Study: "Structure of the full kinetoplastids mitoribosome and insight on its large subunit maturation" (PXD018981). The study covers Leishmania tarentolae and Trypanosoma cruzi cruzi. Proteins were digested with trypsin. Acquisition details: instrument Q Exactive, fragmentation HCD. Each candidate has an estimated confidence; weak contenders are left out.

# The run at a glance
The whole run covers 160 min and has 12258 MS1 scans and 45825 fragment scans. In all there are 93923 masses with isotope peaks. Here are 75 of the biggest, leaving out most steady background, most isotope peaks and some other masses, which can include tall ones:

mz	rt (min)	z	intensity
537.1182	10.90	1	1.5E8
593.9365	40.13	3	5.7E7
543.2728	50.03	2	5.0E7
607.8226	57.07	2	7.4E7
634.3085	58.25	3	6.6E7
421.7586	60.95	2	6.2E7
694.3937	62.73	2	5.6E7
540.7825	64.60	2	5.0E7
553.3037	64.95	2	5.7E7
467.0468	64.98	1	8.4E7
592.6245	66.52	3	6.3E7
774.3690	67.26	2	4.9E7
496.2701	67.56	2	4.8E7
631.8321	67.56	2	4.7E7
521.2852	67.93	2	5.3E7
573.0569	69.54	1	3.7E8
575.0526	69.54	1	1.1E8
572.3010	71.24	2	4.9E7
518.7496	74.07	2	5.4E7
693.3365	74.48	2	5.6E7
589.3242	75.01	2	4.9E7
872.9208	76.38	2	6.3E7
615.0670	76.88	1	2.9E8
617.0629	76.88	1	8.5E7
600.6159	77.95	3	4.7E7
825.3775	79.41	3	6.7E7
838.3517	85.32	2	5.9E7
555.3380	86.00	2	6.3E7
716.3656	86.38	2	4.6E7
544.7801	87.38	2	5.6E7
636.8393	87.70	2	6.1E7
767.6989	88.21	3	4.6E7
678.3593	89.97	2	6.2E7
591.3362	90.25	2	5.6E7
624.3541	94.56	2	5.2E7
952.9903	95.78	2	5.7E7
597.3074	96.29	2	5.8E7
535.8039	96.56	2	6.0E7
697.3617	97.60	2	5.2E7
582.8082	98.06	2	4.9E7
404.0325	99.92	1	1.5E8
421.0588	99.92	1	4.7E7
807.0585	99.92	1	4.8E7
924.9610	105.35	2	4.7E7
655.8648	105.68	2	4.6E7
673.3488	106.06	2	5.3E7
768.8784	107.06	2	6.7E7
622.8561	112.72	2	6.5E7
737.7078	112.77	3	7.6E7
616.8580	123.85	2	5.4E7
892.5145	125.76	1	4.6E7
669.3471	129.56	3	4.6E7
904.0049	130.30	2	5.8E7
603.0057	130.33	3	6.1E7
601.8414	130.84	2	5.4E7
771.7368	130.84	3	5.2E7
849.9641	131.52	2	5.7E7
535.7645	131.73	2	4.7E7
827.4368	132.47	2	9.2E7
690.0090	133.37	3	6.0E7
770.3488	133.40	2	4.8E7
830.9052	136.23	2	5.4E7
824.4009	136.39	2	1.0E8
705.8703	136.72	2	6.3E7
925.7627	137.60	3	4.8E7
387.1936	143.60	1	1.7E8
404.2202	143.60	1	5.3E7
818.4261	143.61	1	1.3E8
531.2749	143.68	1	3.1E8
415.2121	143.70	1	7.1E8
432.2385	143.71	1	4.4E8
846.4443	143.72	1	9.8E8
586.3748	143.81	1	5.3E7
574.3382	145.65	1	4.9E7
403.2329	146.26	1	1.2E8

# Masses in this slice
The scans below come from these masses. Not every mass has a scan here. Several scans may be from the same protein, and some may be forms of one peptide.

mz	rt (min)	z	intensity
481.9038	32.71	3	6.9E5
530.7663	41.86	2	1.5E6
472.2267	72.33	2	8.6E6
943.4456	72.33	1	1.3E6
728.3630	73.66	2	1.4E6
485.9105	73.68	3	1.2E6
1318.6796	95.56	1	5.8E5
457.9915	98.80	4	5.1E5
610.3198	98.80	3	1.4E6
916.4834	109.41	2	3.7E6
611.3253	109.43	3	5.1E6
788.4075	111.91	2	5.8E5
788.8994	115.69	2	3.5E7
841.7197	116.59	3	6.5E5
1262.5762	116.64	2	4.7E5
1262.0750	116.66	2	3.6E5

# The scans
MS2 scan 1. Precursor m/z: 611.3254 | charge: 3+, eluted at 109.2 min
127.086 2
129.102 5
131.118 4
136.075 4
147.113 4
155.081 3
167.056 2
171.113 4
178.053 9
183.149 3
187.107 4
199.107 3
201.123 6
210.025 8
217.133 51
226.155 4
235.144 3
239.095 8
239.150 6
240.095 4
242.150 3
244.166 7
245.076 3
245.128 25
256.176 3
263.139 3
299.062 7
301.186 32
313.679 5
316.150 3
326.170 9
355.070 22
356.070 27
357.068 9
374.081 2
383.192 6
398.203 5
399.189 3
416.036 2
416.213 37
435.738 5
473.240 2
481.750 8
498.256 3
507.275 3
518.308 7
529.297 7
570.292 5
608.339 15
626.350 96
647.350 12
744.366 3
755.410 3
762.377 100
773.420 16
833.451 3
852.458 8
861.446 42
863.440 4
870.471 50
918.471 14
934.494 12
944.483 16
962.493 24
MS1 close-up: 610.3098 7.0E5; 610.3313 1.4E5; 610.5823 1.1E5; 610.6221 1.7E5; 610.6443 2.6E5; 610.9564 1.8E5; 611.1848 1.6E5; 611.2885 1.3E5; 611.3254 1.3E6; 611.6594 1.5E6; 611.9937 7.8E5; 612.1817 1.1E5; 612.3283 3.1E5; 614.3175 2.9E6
Explained peaks: 762.377 = b6+, 626.350 = y6+, 217.133 = int PF-CO, 870.471 = y8+, 861.446 = b7+, 416.213 = y4+, 301.186 = y3+, 245.128 = int PF, 962.493 = b8+, 944.483 = b8-H2O+, 773.420 = y7+, 647.350 = b5+, 934.494 = a8+, 326.170 = int PLN(deam), 481.750 = b8++, 529.297 = y5+, 244.166 = y2+, 518.308 = b4+, 201.123 = int VT, 239.150 = b2-NH3+, 383.192 = int PLN(deam)G, 435.738 = y8++, 570.292 = int PFPLN(deam), 313.679 = y6++, 129.102 = y1-H2O+, 398.203 = y4-H2O+, 136.075 = imm(Y), 147.113 = y1+, 171.113 = int TP-CO, 226.155 = y2-H2O+, 256.176 = b2+, 199.107 = int TP, 245.076 = int ED, 235.144 = int YV-CO, 316.150 = int DVT, 833.451 = a7+, 399.189 = y4-NH3+, 744.366 = b6-H2O+, 155.081 = int GP, 263.139 = int YV, 127.086 = int GP-CO, 473.240 = b8-NH3++
Possible peptides:
  VRYVEDVTPFPLN(deam)GPK | firm

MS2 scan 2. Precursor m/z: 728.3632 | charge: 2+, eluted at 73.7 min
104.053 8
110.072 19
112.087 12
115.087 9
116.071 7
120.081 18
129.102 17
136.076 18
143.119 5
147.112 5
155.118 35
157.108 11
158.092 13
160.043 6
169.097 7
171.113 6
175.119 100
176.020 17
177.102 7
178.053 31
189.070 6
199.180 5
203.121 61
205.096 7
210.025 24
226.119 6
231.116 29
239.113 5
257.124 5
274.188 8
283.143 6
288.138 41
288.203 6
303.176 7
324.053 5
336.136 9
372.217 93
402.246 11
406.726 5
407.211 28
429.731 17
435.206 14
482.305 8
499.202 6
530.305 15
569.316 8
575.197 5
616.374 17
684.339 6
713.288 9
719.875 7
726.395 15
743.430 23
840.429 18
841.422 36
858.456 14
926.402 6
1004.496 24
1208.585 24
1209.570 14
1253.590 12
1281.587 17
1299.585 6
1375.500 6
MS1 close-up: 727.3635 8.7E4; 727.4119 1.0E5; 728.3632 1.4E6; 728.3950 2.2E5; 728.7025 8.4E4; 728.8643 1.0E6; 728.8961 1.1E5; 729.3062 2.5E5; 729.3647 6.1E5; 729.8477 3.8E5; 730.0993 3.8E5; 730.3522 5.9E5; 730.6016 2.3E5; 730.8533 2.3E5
Explained peaks: 175.119 = y1+, 372.217 = y7++, 203.121 = a2+, 288.138 = b3+, 841.422 = y8-NH3+, 231.116 = b2+, 407.211 = a4+, 1208.585 = y11-NH3+, 1004.496 = y9-NH3+, 743.430 = y7+, 136.076 = imm(Y), 120.081 = imm(F), 429.731 = y8++, 530.305 = y5+, 726.395 = y7-NH3+, 435.206 = b4+, 858.456 = y8+, 158.092 = y1-NH3+, 112.087 = imm(R-NH3), 402.246 = y4+, 157.108 = y1-H2O+, 336.136 = int MGF, 274.188 = y2+, 104.053 = imm(M), 205.096 = int GF, 177.102 = int GF-CO, 189.070 = int MG, 499.202 = int MGFY, 171.113 = int AV, 257.124 = int QGA, 143.119 = int AV-CO
Possible peptides:
  VMGFYN(deam)GRQGAVR | firm

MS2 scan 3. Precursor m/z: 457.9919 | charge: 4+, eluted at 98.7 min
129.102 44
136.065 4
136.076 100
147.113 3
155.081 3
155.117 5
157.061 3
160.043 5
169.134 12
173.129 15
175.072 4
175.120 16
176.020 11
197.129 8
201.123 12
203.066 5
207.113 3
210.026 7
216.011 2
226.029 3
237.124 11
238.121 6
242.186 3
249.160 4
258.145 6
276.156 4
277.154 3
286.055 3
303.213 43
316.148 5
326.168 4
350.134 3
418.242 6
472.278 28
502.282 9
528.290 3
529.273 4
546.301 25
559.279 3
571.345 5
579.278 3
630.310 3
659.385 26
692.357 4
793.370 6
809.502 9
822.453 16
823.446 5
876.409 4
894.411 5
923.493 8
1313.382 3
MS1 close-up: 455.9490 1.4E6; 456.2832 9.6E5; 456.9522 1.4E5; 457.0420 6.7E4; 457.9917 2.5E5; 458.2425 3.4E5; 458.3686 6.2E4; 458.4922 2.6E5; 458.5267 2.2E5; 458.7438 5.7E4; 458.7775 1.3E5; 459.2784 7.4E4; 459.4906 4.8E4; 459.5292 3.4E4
Explained peaks: 136.076 = imm(Y), 303.213 = y2+, 659.385 = y5+, 546.301 = y4+, 175.120 = y1+, 822.453 = y6+, 173.129 = a2+, 201.123 = b2+, 923.493 = y7+, 418.242 = y3+, 203.066 = int SD, 316.148 = b3+, 175.072 = int SD-CO, 249.160 = int YL-CO, 529.273 = y4-NH3+, 692.357 = y11-NH3++, 528.290 = y4-H2O+, 277.154 = int YL, 350.134 = int DAY, 242.186 = int LK
Possible peptides:
  LSDLKDAYTYLQDKR | firm

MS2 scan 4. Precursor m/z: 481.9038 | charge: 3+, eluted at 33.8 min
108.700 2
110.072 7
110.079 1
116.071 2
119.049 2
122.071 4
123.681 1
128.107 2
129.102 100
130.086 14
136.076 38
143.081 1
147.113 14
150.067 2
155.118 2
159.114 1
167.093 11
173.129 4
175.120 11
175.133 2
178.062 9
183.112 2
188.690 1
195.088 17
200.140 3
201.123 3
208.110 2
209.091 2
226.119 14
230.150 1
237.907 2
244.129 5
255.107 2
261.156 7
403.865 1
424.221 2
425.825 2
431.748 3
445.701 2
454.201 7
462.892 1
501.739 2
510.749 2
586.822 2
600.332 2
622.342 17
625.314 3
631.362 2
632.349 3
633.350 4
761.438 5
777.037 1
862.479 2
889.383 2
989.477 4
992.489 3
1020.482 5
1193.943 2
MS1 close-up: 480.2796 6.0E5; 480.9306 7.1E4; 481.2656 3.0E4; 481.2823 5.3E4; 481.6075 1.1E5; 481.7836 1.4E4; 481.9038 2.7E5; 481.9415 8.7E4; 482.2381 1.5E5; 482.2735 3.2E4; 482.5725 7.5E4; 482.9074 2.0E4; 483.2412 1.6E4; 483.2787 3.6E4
Explained peaks: 129.102 = y1-H2O+, 136.076 = imm(Y), 195.088 = b2+, 130.086 = y1-NH3+, 147.113 = y1+, 167.093 = a2+, 454.201 = b8++, 261.156 = y2+, 110.072 = imm(H), 244.129 = y2-NH3+, 1020.482 = b9+, 625.314 = y10++, 992.489 = a9+, 501.739 = b9-H2O++, 510.749 = b9++, 424.221 = y3+, 889.383 = b8-H2O+
Possible peptides:
  GHDRPQESLYNK | good

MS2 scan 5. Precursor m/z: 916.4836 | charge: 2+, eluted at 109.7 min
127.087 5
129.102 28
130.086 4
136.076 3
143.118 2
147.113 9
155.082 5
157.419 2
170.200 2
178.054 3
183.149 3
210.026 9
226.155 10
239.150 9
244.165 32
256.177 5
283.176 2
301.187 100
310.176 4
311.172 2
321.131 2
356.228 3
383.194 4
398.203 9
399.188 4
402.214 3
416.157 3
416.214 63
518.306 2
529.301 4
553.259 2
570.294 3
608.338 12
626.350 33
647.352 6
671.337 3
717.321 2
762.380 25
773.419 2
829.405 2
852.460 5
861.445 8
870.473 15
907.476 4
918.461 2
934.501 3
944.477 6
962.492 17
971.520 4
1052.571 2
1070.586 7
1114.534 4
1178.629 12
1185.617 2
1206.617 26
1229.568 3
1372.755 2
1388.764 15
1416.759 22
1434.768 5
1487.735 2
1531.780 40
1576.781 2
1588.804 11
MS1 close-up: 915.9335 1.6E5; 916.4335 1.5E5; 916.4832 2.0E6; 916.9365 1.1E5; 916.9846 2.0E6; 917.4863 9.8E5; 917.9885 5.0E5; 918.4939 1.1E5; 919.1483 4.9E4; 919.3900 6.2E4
Same neutral mass as scan 1, in a different charge state. Recurring here: that scan's y1+, y2+, y3+, y4+, y5+, y6+, y7+ and y8+.
Explained peaks: 301.187 = y3+, 416.214 = y4+, 1531.780 = b13+, 626.350 = y6+, 244.165 = y2+, 129.102 = y1-H2O+, 1206.617 = b10+, 762.380 = b6+, 1416.759 = b12+, 962.492 = b8+, 870.473 = y8+, 1388.764 = a12+, 1588.804 = b14+, 226.155 = y2-H2O+, 239.150 = b2-NH3+, 147.113 = y1+, 398.203 = y4-H2O+, 861.445 = b7+, 1070.586 = y10+, 647.352 = b5+, 944.477 = b8-H2O+, 127.087 = int GP-CO, 155.082 = int GP, 256.177 = b2+, 907.476 = precursor-H2O++, 399.188 = y4-NH3+, 971.520 = y9+, 130.086 = y1-NH3+, 383.194 = int PLN(deam)G, 529.301 = y5+, 402.214 = b3-NH3+, 136.076 = imm(Y), 934.501 = a8+, 570.294 = int PFPLN(deam), 1185.617 = y11+, 1576.781 = y14+, 283.176 = y3-H2O+, 773.419 = y7+, 1052.571 = y10-H2O+, 518.306 = b4+
Possible peptides:
  VRYVEDVTPFPLN(deam)GPK | firm

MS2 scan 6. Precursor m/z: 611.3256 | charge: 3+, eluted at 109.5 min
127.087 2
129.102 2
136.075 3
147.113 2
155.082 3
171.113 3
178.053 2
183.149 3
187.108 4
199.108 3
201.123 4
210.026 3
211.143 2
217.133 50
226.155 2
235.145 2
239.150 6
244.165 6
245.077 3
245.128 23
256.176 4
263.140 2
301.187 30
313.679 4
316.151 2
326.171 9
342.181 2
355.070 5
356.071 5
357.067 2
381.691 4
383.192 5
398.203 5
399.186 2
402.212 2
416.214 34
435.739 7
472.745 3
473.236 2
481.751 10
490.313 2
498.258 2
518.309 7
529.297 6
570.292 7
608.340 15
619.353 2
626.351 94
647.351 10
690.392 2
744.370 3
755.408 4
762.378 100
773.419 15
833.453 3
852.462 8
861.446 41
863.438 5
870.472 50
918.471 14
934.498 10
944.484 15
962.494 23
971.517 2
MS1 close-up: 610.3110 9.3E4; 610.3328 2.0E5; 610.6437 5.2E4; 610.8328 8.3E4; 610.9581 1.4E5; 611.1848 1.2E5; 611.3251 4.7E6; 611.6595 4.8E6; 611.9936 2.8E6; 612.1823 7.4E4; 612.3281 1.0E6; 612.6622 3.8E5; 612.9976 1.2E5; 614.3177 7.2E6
The same precursor as scan 1 and at about the same time. Recurring here: scan 1's y3+, y4+, y5+, y6+, y6++, y7+, y8+ and y8++.
Explained peaks: 762.378 = b6+, 626.351 = y6+, 870.472 = y8+, 217.133 = int PF-CO, 861.446 = b7+, 416.214 = y4+, 301.187 = y3+, 962.494 = b8+, 245.128 = int PF, 773.419 = y7+, 944.484 = b8-H2O+, 647.351 = b5+, 481.751 = b8++, 934.498 = a8+, 326.171 = int PLN(deam), 435.739 = y8++, 518.309 = b4+, 570.292 = int PFPLN(deam), 529.297 = y5+, 244.165 = y2+, 239.150 = b2-NH3+, 383.192 = int PLN(deam)G, 398.203 = y4-H2O+, 313.679 = y6++, 201.123 = int VT, 256.176 = b2+, 381.691 = b6++, 183.149 = int PL-CO, 171.113 = int TP-CO, 744.370 = b6-H2O+, 199.108 = int TP, 155.082 = int GP, 245.077 = int ED, 472.745 = b8-H2O++, 136.075 = imm(Y), 833.453 = a7+, 402.212 = b3-NH3+, 971.517 = y9+, 399.186 = y4-NH3+, 211.143 = int PL, 316.151 = int DVT, 226.155 = y2-H2O+, 473.236 = b8-NH3++, 263.140 = int YV, 342.181 = int PFP, 619.353 = a5+, 127.087 = int GP-CO, 147.113 = y1+, 129.102 = y1-H2O+, 490.313 = a4+, 235.145 = int YV-CO
Possible peptides:
  VRYVEDVTPFPLN(deam)GPK | firm

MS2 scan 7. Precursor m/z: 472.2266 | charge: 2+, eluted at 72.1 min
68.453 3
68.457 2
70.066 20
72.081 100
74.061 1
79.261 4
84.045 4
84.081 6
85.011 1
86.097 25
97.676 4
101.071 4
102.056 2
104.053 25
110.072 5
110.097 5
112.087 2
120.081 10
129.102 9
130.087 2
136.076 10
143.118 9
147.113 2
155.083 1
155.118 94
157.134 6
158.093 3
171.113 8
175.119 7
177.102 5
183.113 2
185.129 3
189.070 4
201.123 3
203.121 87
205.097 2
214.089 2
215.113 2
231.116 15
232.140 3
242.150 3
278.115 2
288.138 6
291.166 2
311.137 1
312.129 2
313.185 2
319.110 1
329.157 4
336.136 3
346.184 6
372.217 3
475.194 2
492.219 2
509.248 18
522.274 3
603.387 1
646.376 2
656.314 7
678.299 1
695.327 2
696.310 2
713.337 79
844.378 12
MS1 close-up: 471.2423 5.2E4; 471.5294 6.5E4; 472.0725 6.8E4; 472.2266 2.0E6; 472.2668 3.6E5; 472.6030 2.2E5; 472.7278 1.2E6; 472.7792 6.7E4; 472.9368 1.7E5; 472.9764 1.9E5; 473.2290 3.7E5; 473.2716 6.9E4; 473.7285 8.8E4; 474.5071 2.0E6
Compared with scan 2, this peptide measures about 512.27 Da lighter. Recurring here: scan 2's b2+, b3+ and y1+. Shifted by that mass: that scan's y8+ to 346.184 (y3+ here).
Explained peaks: 72.081 = imm(V), 203.121 = a2+, 713.337 = y6+, 104.053 = imm(M), 509.248 = y4+, 231.116 = b2+, 844.378 = y7+, 120.081 = imm(F), 136.076 = imm(Y), 175.119 = y1+, 656.314 = y5+, 346.184 = y3+, 288.138 = b3+, 177.102 = int GF-CO, 189.070 = int MG, 329.157 = y3-NH3+, 158.093 = y1-NH3+, 232.140 = y2+, 336.136 = int MGF, 205.097 = int GF, 492.219 = y4-NH3+, 112.087 = imm(R-NH3), 696.310 = y6-NH3+, 215.113 = y2-NH3+, 278.115 = int YN, 311.137 = int FY
Possible peptides:
  VMGFYNGR | firm

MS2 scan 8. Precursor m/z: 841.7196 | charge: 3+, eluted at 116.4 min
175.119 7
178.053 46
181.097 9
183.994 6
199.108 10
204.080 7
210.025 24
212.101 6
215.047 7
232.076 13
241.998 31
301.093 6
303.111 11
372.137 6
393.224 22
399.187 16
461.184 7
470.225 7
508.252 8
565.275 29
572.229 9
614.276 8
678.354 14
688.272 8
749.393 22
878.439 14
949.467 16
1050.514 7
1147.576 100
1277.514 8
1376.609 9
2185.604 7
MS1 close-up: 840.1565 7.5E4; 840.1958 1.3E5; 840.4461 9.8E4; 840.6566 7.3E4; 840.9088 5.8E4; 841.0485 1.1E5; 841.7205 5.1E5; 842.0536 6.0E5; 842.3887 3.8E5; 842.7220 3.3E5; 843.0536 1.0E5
Explained peaks: 1147.576 = y11+, 565.275 = y5+, 749.393 = y7+, 393.224 = y3+, 949.467 = y9+, 399.187 = int PTAE, 678.354 = y6+, 878.439 = y8+, 232.076 = b2+, 303.111 = b3+, 199.108 = int PT, 181.097 = int PT-H2O, 1277.514 = b15+, 508.252 = y4+, 688.272 = b8-H2O+, 204.080 = a2+, 1050.514 = y10+, 175.119 = y1+, 461.184 = b5+, 470.225 = int PTAEA, 372.137 = b4-H2O+
Possible peptides:
  AC(cam)ASASSAGPSGGSEVPTAEALGDAFR | firm

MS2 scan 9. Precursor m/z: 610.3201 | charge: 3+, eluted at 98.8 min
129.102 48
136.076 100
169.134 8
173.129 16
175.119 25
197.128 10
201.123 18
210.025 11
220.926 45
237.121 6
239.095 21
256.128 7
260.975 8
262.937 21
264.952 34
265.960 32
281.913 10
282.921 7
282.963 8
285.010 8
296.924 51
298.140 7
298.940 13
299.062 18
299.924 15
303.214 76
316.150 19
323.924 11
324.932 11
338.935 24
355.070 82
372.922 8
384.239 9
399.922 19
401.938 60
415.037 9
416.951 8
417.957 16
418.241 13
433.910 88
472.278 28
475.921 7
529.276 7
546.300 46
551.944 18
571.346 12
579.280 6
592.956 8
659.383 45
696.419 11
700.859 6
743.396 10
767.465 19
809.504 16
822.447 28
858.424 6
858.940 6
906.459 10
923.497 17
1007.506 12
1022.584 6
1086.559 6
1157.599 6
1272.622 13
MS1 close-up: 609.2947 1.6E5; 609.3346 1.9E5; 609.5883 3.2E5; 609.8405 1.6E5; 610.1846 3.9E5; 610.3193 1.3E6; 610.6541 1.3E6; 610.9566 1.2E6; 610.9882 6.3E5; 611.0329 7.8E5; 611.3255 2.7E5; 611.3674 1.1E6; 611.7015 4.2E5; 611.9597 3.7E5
The same neutral mass as scan 3, in a different charge state and at about the same time. Shared peaks include scan 3's b3+, y1+, y2+, y3+, y4+, y5+, y6+ and y7+.
Explained peaks: 136.076 = imm(Y), 303.214 = y2+, 546.300 = y4+, 659.383 = y5+, 822.447 = y6+, 175.119 = y1+, 316.150 = b3+, 201.123 = b2+, 923.497 = y7+, 173.129 = a2+, 418.241 = y3+, 1272.622 = y10+, 1007.506 = b9+, 906.459 = b8+, 743.396 = b7+, 298.140 = b3-H2O+, 529.276 = y4-NH3+, 1086.559 = y8+, 700.859 = y11++, 1157.599 = y9+
Possible peptides:
  LSDLKDAYTYLQDKR | firm

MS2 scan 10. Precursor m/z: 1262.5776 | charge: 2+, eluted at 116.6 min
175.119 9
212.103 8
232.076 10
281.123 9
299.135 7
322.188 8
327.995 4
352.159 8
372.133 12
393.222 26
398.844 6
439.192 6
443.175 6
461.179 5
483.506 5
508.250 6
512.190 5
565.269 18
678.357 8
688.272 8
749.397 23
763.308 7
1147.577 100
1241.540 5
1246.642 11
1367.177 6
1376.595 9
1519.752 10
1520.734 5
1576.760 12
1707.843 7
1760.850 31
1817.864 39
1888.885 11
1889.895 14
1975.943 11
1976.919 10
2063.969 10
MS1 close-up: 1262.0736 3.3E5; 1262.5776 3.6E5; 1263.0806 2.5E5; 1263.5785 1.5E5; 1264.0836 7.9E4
Explained peaks: 1147.577 = y11+, 1817.864 = y19+, 1760.850 = y18+, 393.222 = y3+, 749.397 = y7+, 565.269 = y5+, 1889.895 = y20+ M+1, 372.133 = b4-H2O+, 1576.760 = y16+, 1975.943 = y21+, 1246.642 = y12+, 1888.885 = y20+, 232.076 = b2+, 1519.752 = y15+, 1376.595 = b16+, 175.119 = y1+, 688.272 = b8-H2O+, 322.188 = y2+, 678.357 = y6+, 299.135 = int GPSG, 763.308 = b9+, 443.175 = b5-H2O+, 508.250 = y4+, 461.179 = b5+
Possible peptides:
  AC(cam)ASASSAGPSGGSEVPTAEALGDAFR picked at isotope +1 | firm

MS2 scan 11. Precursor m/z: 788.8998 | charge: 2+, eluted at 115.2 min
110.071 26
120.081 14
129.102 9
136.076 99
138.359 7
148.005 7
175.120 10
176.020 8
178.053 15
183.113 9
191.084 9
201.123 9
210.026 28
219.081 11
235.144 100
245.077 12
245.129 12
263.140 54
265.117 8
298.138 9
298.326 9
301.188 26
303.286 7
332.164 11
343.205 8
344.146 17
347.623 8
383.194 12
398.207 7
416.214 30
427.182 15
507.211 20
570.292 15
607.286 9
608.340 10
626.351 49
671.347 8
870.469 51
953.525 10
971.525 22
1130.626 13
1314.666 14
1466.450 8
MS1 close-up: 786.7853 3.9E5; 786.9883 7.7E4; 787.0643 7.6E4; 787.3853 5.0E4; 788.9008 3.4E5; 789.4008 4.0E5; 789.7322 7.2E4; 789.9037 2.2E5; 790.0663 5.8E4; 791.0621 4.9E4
Against scan 5, the neutral mass is about 255.17 Da lighter. Shared peaks include scan 5's y3+, y4+, y6+, y8+ and y9+. Moved by the same mass: that scan's b4+ to 263.140 (b2+ here), b6+ to 507.211 (b4+ here).
Explained peaks: 235.144 = a2+, 136.076 = imm(Y), 263.140 = b2+, 870.469 = y8+, 626.351 = y6+, 416.214 = y4+, 301.188 = y3+, 971.525 = y9+, 507.211 = b4+, 344.146 = int VED, 570.292 = int PFPLN(deam), 1314.666 = y12+, 120.081 = imm(F), 383.194 = int PLN(deam)G, 245.129 = b2-H2O+, 245.077 = int ED, 953.525 = y9-H2O+, 129.102 = y1-H2O+, 183.113 = int VT-H2O, 201.123 = int VT, 398.207 = y4-H2O+
Possible peptides:
  YVEDVTPFPLN(deam)GPK | firm

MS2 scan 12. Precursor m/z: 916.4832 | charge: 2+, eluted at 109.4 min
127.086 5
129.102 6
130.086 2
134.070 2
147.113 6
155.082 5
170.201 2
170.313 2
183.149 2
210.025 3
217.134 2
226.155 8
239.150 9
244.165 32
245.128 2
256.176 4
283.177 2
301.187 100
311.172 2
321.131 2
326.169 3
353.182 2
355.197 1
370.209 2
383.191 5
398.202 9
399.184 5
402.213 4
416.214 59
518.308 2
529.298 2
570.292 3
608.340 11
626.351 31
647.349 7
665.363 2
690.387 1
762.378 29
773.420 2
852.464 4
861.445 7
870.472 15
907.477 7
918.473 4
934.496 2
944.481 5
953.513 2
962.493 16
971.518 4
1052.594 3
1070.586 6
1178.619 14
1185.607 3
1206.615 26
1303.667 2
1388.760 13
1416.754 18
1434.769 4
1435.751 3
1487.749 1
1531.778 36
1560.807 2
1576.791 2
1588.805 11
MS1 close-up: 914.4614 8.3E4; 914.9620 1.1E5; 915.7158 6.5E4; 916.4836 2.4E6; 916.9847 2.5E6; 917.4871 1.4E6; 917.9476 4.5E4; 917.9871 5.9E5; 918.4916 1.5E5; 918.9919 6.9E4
The same precursor as scan 5 and at about the same time. Recurring here: that scan's y5+, y6+, y7+, y8+, y9+, y10+, y11+ and y14+.
Explained peaks: 301.187 = y3+, 416.214 = y4+, 1531.778 = b13+, 244.165 = y2+, 626.351 = y6+, 762.378 = b6+, 1206.615 = b10+, 1416.754 = b12+, 962.493 = b8+, 870.472 = y8+, 1178.619 = a10+, 1388.760 = a12+, 1588.805 = b14+, 239.150 = b2-NH3+, 398.202 = y4-H2O+, 226.155 = y2-H2O+, 861.445 = b7+, 647.349 = b5+, 907.477 = precursor-H2O++, 129.102 = y1-H2O+, 1070.586 = y10+, 147.113 = y1+, 383.191 = int PLN(deam)G, 155.082 = int GP, 399.184 = y4-NH3+, 944.481 = b8-H2O+, 127.086 = int GP-CO, 256.176 = b2+, 971.518 = y9+, 402.213 = b3-NH3+, 570.292 = int PFPLN(deam), 326.169 = int PLN(deam), 1185.607 = y11+, 529.298 = y5+, 1560.807 = a14+, 934.496 = a8+, 953.513 = y9-H2O+, 773.420 = y7+, 217.134 = int PF-CO, 1576.791 = y14+, 283.177 = y3-H2O+, 245.128 = int PF, 130.086 = y1-NH3+, 518.308 = b4+, 1303.667 = b11+
Possible peptides:
  VRYVEDVTPFPLN(deam)GPK | firm

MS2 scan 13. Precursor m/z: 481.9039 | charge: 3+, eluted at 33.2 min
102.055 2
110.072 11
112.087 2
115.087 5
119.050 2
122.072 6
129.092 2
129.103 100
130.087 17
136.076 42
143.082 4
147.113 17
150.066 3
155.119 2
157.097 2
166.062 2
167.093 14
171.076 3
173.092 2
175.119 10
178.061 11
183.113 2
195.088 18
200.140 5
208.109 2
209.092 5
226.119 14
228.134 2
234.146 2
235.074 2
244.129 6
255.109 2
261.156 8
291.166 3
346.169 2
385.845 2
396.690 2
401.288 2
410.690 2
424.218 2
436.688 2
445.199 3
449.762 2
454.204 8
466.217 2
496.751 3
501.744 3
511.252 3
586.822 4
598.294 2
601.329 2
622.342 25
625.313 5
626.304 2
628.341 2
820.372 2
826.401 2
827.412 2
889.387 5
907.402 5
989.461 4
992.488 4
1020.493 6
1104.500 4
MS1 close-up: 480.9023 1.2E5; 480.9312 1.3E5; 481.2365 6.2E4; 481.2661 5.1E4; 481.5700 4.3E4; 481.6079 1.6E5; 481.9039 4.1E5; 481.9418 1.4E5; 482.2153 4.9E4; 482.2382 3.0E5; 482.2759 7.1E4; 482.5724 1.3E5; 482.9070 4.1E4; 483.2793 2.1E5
The same precursor as scan 4. Recurring here: that scan's b2+, b8++, b9+, y1+, y2+, y3+ and y10++.
Explained peaks: 129.103 = y1-H2O+, 136.076 = imm(Y), 195.088 = b2+, 147.113 = y1+, 130.087 = y1-NH3+, 167.093 = a2+, 226.119 = int PQ, 110.072 = imm(H), 261.156 = y2+, 454.204 = b8++, 244.129 = y2-NH3+, 1020.493 = b9+, 907.402 = b8+, 625.313 = y10++, 889.387 = b8-H2O+, 992.488 = a9+, 445.199 = b8-H2O++, 501.744 = b9-H2O++, 466.217 = b4+, 410.690 = b7++, 820.372 = b7+, 112.087 = imm(R-NH3), 346.169 = b6++, 424.218 = y3+, 102.055 = imm(E)
Possible peptides:
  GHDRPQESLYNK | firm

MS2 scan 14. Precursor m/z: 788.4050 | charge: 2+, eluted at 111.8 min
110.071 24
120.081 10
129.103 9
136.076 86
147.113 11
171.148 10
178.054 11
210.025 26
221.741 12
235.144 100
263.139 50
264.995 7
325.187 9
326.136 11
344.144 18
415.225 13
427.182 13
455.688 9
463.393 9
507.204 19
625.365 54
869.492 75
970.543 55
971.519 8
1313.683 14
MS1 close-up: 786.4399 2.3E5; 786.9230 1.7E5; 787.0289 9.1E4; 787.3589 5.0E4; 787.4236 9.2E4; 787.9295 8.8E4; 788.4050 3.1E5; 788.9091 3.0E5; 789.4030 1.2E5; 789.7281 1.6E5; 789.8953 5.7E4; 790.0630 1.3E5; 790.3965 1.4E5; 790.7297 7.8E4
Relative to scan 11, the neutral mass is about 0.99 Da lighter. Recurring here: that scan's b2+ and b4+. Shifted by that mass: scan 11's y4+ to 415.225, y6+ to 625.365, y8+ to 869.492, y9+ to 970.543, y12+ to 1313.683.
Explained peaks: 235.144 = a2+, 136.076 = imm(Y), 869.492 = y8+, 970.543 = y9+, 625.365 = y6+, 263.139 = b2+, 507.204 = b4+, 344.144 = int VED, 1313.683 = y12+, 415.225 = y4+, 147.113 = y1+, 326.136 = int VED-H2O, 120.081 = imm(F), 129.103 = y1-H2O+, 325.187 = int PLN
Possible peptides:
  YVEDVTPFPLNGPK | firm

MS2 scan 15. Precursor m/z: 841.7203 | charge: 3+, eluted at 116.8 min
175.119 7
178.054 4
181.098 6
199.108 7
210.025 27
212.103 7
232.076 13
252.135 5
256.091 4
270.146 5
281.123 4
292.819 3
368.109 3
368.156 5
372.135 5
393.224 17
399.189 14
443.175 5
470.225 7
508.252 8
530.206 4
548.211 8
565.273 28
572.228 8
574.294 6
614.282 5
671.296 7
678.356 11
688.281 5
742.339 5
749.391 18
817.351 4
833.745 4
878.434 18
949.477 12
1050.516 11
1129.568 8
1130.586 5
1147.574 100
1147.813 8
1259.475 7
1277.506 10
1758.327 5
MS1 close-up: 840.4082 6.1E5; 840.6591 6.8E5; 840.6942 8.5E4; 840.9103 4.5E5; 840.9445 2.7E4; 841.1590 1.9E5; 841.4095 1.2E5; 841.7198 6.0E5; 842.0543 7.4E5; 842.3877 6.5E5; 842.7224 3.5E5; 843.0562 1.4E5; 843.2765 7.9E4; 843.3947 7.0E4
Same precursor as scan 8 and at about the same time. Recurring here: scan 8's y4+, y5+, y6+, y7+, y8+, y9+, y10+ and y11+.
Explained peaks: 1147.574 = y11+, 565.273 = y5+, 749.391 = y7+, 878.434 = y8+, 393.224 = y3+, 399.189 = int PTAE, 232.076 = b2+, 949.477 = y9+, 678.356 = y6+, 1050.516 = y10+, 1277.506 = b15+, 508.252 = y4+, 548.211 = b6+, 1129.568 = y11-H2O+, 175.119 = y1+, 470.225 = int PTAEA, 199.108 = int PT, 181.098 = int PT-H2O, 574.294 = y11++, 443.175 = b5-H2O+, 270.146 = int PTA, 252.135 = int PTA-H2O, 372.135 = b4-H2O+, 688.281 = b8-H2O+, 530.206 = b6-H2O+
Possible peptides:
  AC(cam)ASASSAGPSGGSEVPTAEALGDAFR | firm

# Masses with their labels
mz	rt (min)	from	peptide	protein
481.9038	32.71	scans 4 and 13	GHDRPQESLYNK	Chaperone protein DNAJ-like protein (A0A640KG03)
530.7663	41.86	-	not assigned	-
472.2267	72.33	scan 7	VMGFYNGR	Uncharacterized protein (A0A640K7X8)
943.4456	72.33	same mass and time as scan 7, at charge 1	VMGFYNGR	Uncharacterized protein (A0A640K7X8)
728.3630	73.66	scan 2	VMGFYN(deam)GRQGAVR	Uncharacterized protein (A0A640K7X8)
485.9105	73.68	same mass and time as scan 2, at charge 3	VMGFYN(deam)GRQGAVR	Uncharacterized protein (A0A640K7X8)
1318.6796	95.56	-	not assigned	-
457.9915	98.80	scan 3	LSDLKDAYTYLQDKR	Chaperone protein DNAJ-like protein (A0A640KG03)
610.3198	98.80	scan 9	LSDLKDAYTYLQDKR	Chaperone protein DNAJ-like protein (A0A640KG03)
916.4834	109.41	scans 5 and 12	VRYVEDVTPFPLN(deam)GPK	Uncharacterized protein (A0A640K7X8)
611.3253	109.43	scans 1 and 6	VRYVEDVTPFPLN(deam)GPK	Uncharacterized protein (A0A640K7X8)
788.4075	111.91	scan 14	YVEDVTPFPLNGPK	Uncharacterized protein (A0A640K7X8)
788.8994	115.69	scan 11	YVEDVTPFPLN(deam)GPK	Uncharacterized protein (A0A640K7X8)
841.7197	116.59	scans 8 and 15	AC(cam)ASASSAGPSGGSEVPTAEALGDAFR	Chaperone protein DNAJ-like protein (A0A640KG03)
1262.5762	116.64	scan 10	AC(cam)ASASSAGPSGGSEVPTAEALGDAFR picked at isotope +1	Chaperone protein DNAJ-like protein (A0A640KG03)
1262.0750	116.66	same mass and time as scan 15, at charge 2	AC(cam)ASASSAGPSGGSEVPTAEALGDAFR	Chaperone protein DNAJ-like protein (A0A640KG03)

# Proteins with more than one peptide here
- Scans 1, 2, 5, 6, 7, 11, 12 and 14: 4 peptides of Uncharacterized protein (LtaPh_0503500, A0A640K7X8). These scans cover residues 330-342 and 353-368 of its 375 residues.
- Scans 3, 4, 8, 9, 10, 13 and 15: 3 peptides of Chaperone protein DNAJ-like protein (LtaPh_2006000, A0A640KG03). These scans cover residues 53-64, 107-121 and 183-209 of its 534 residues.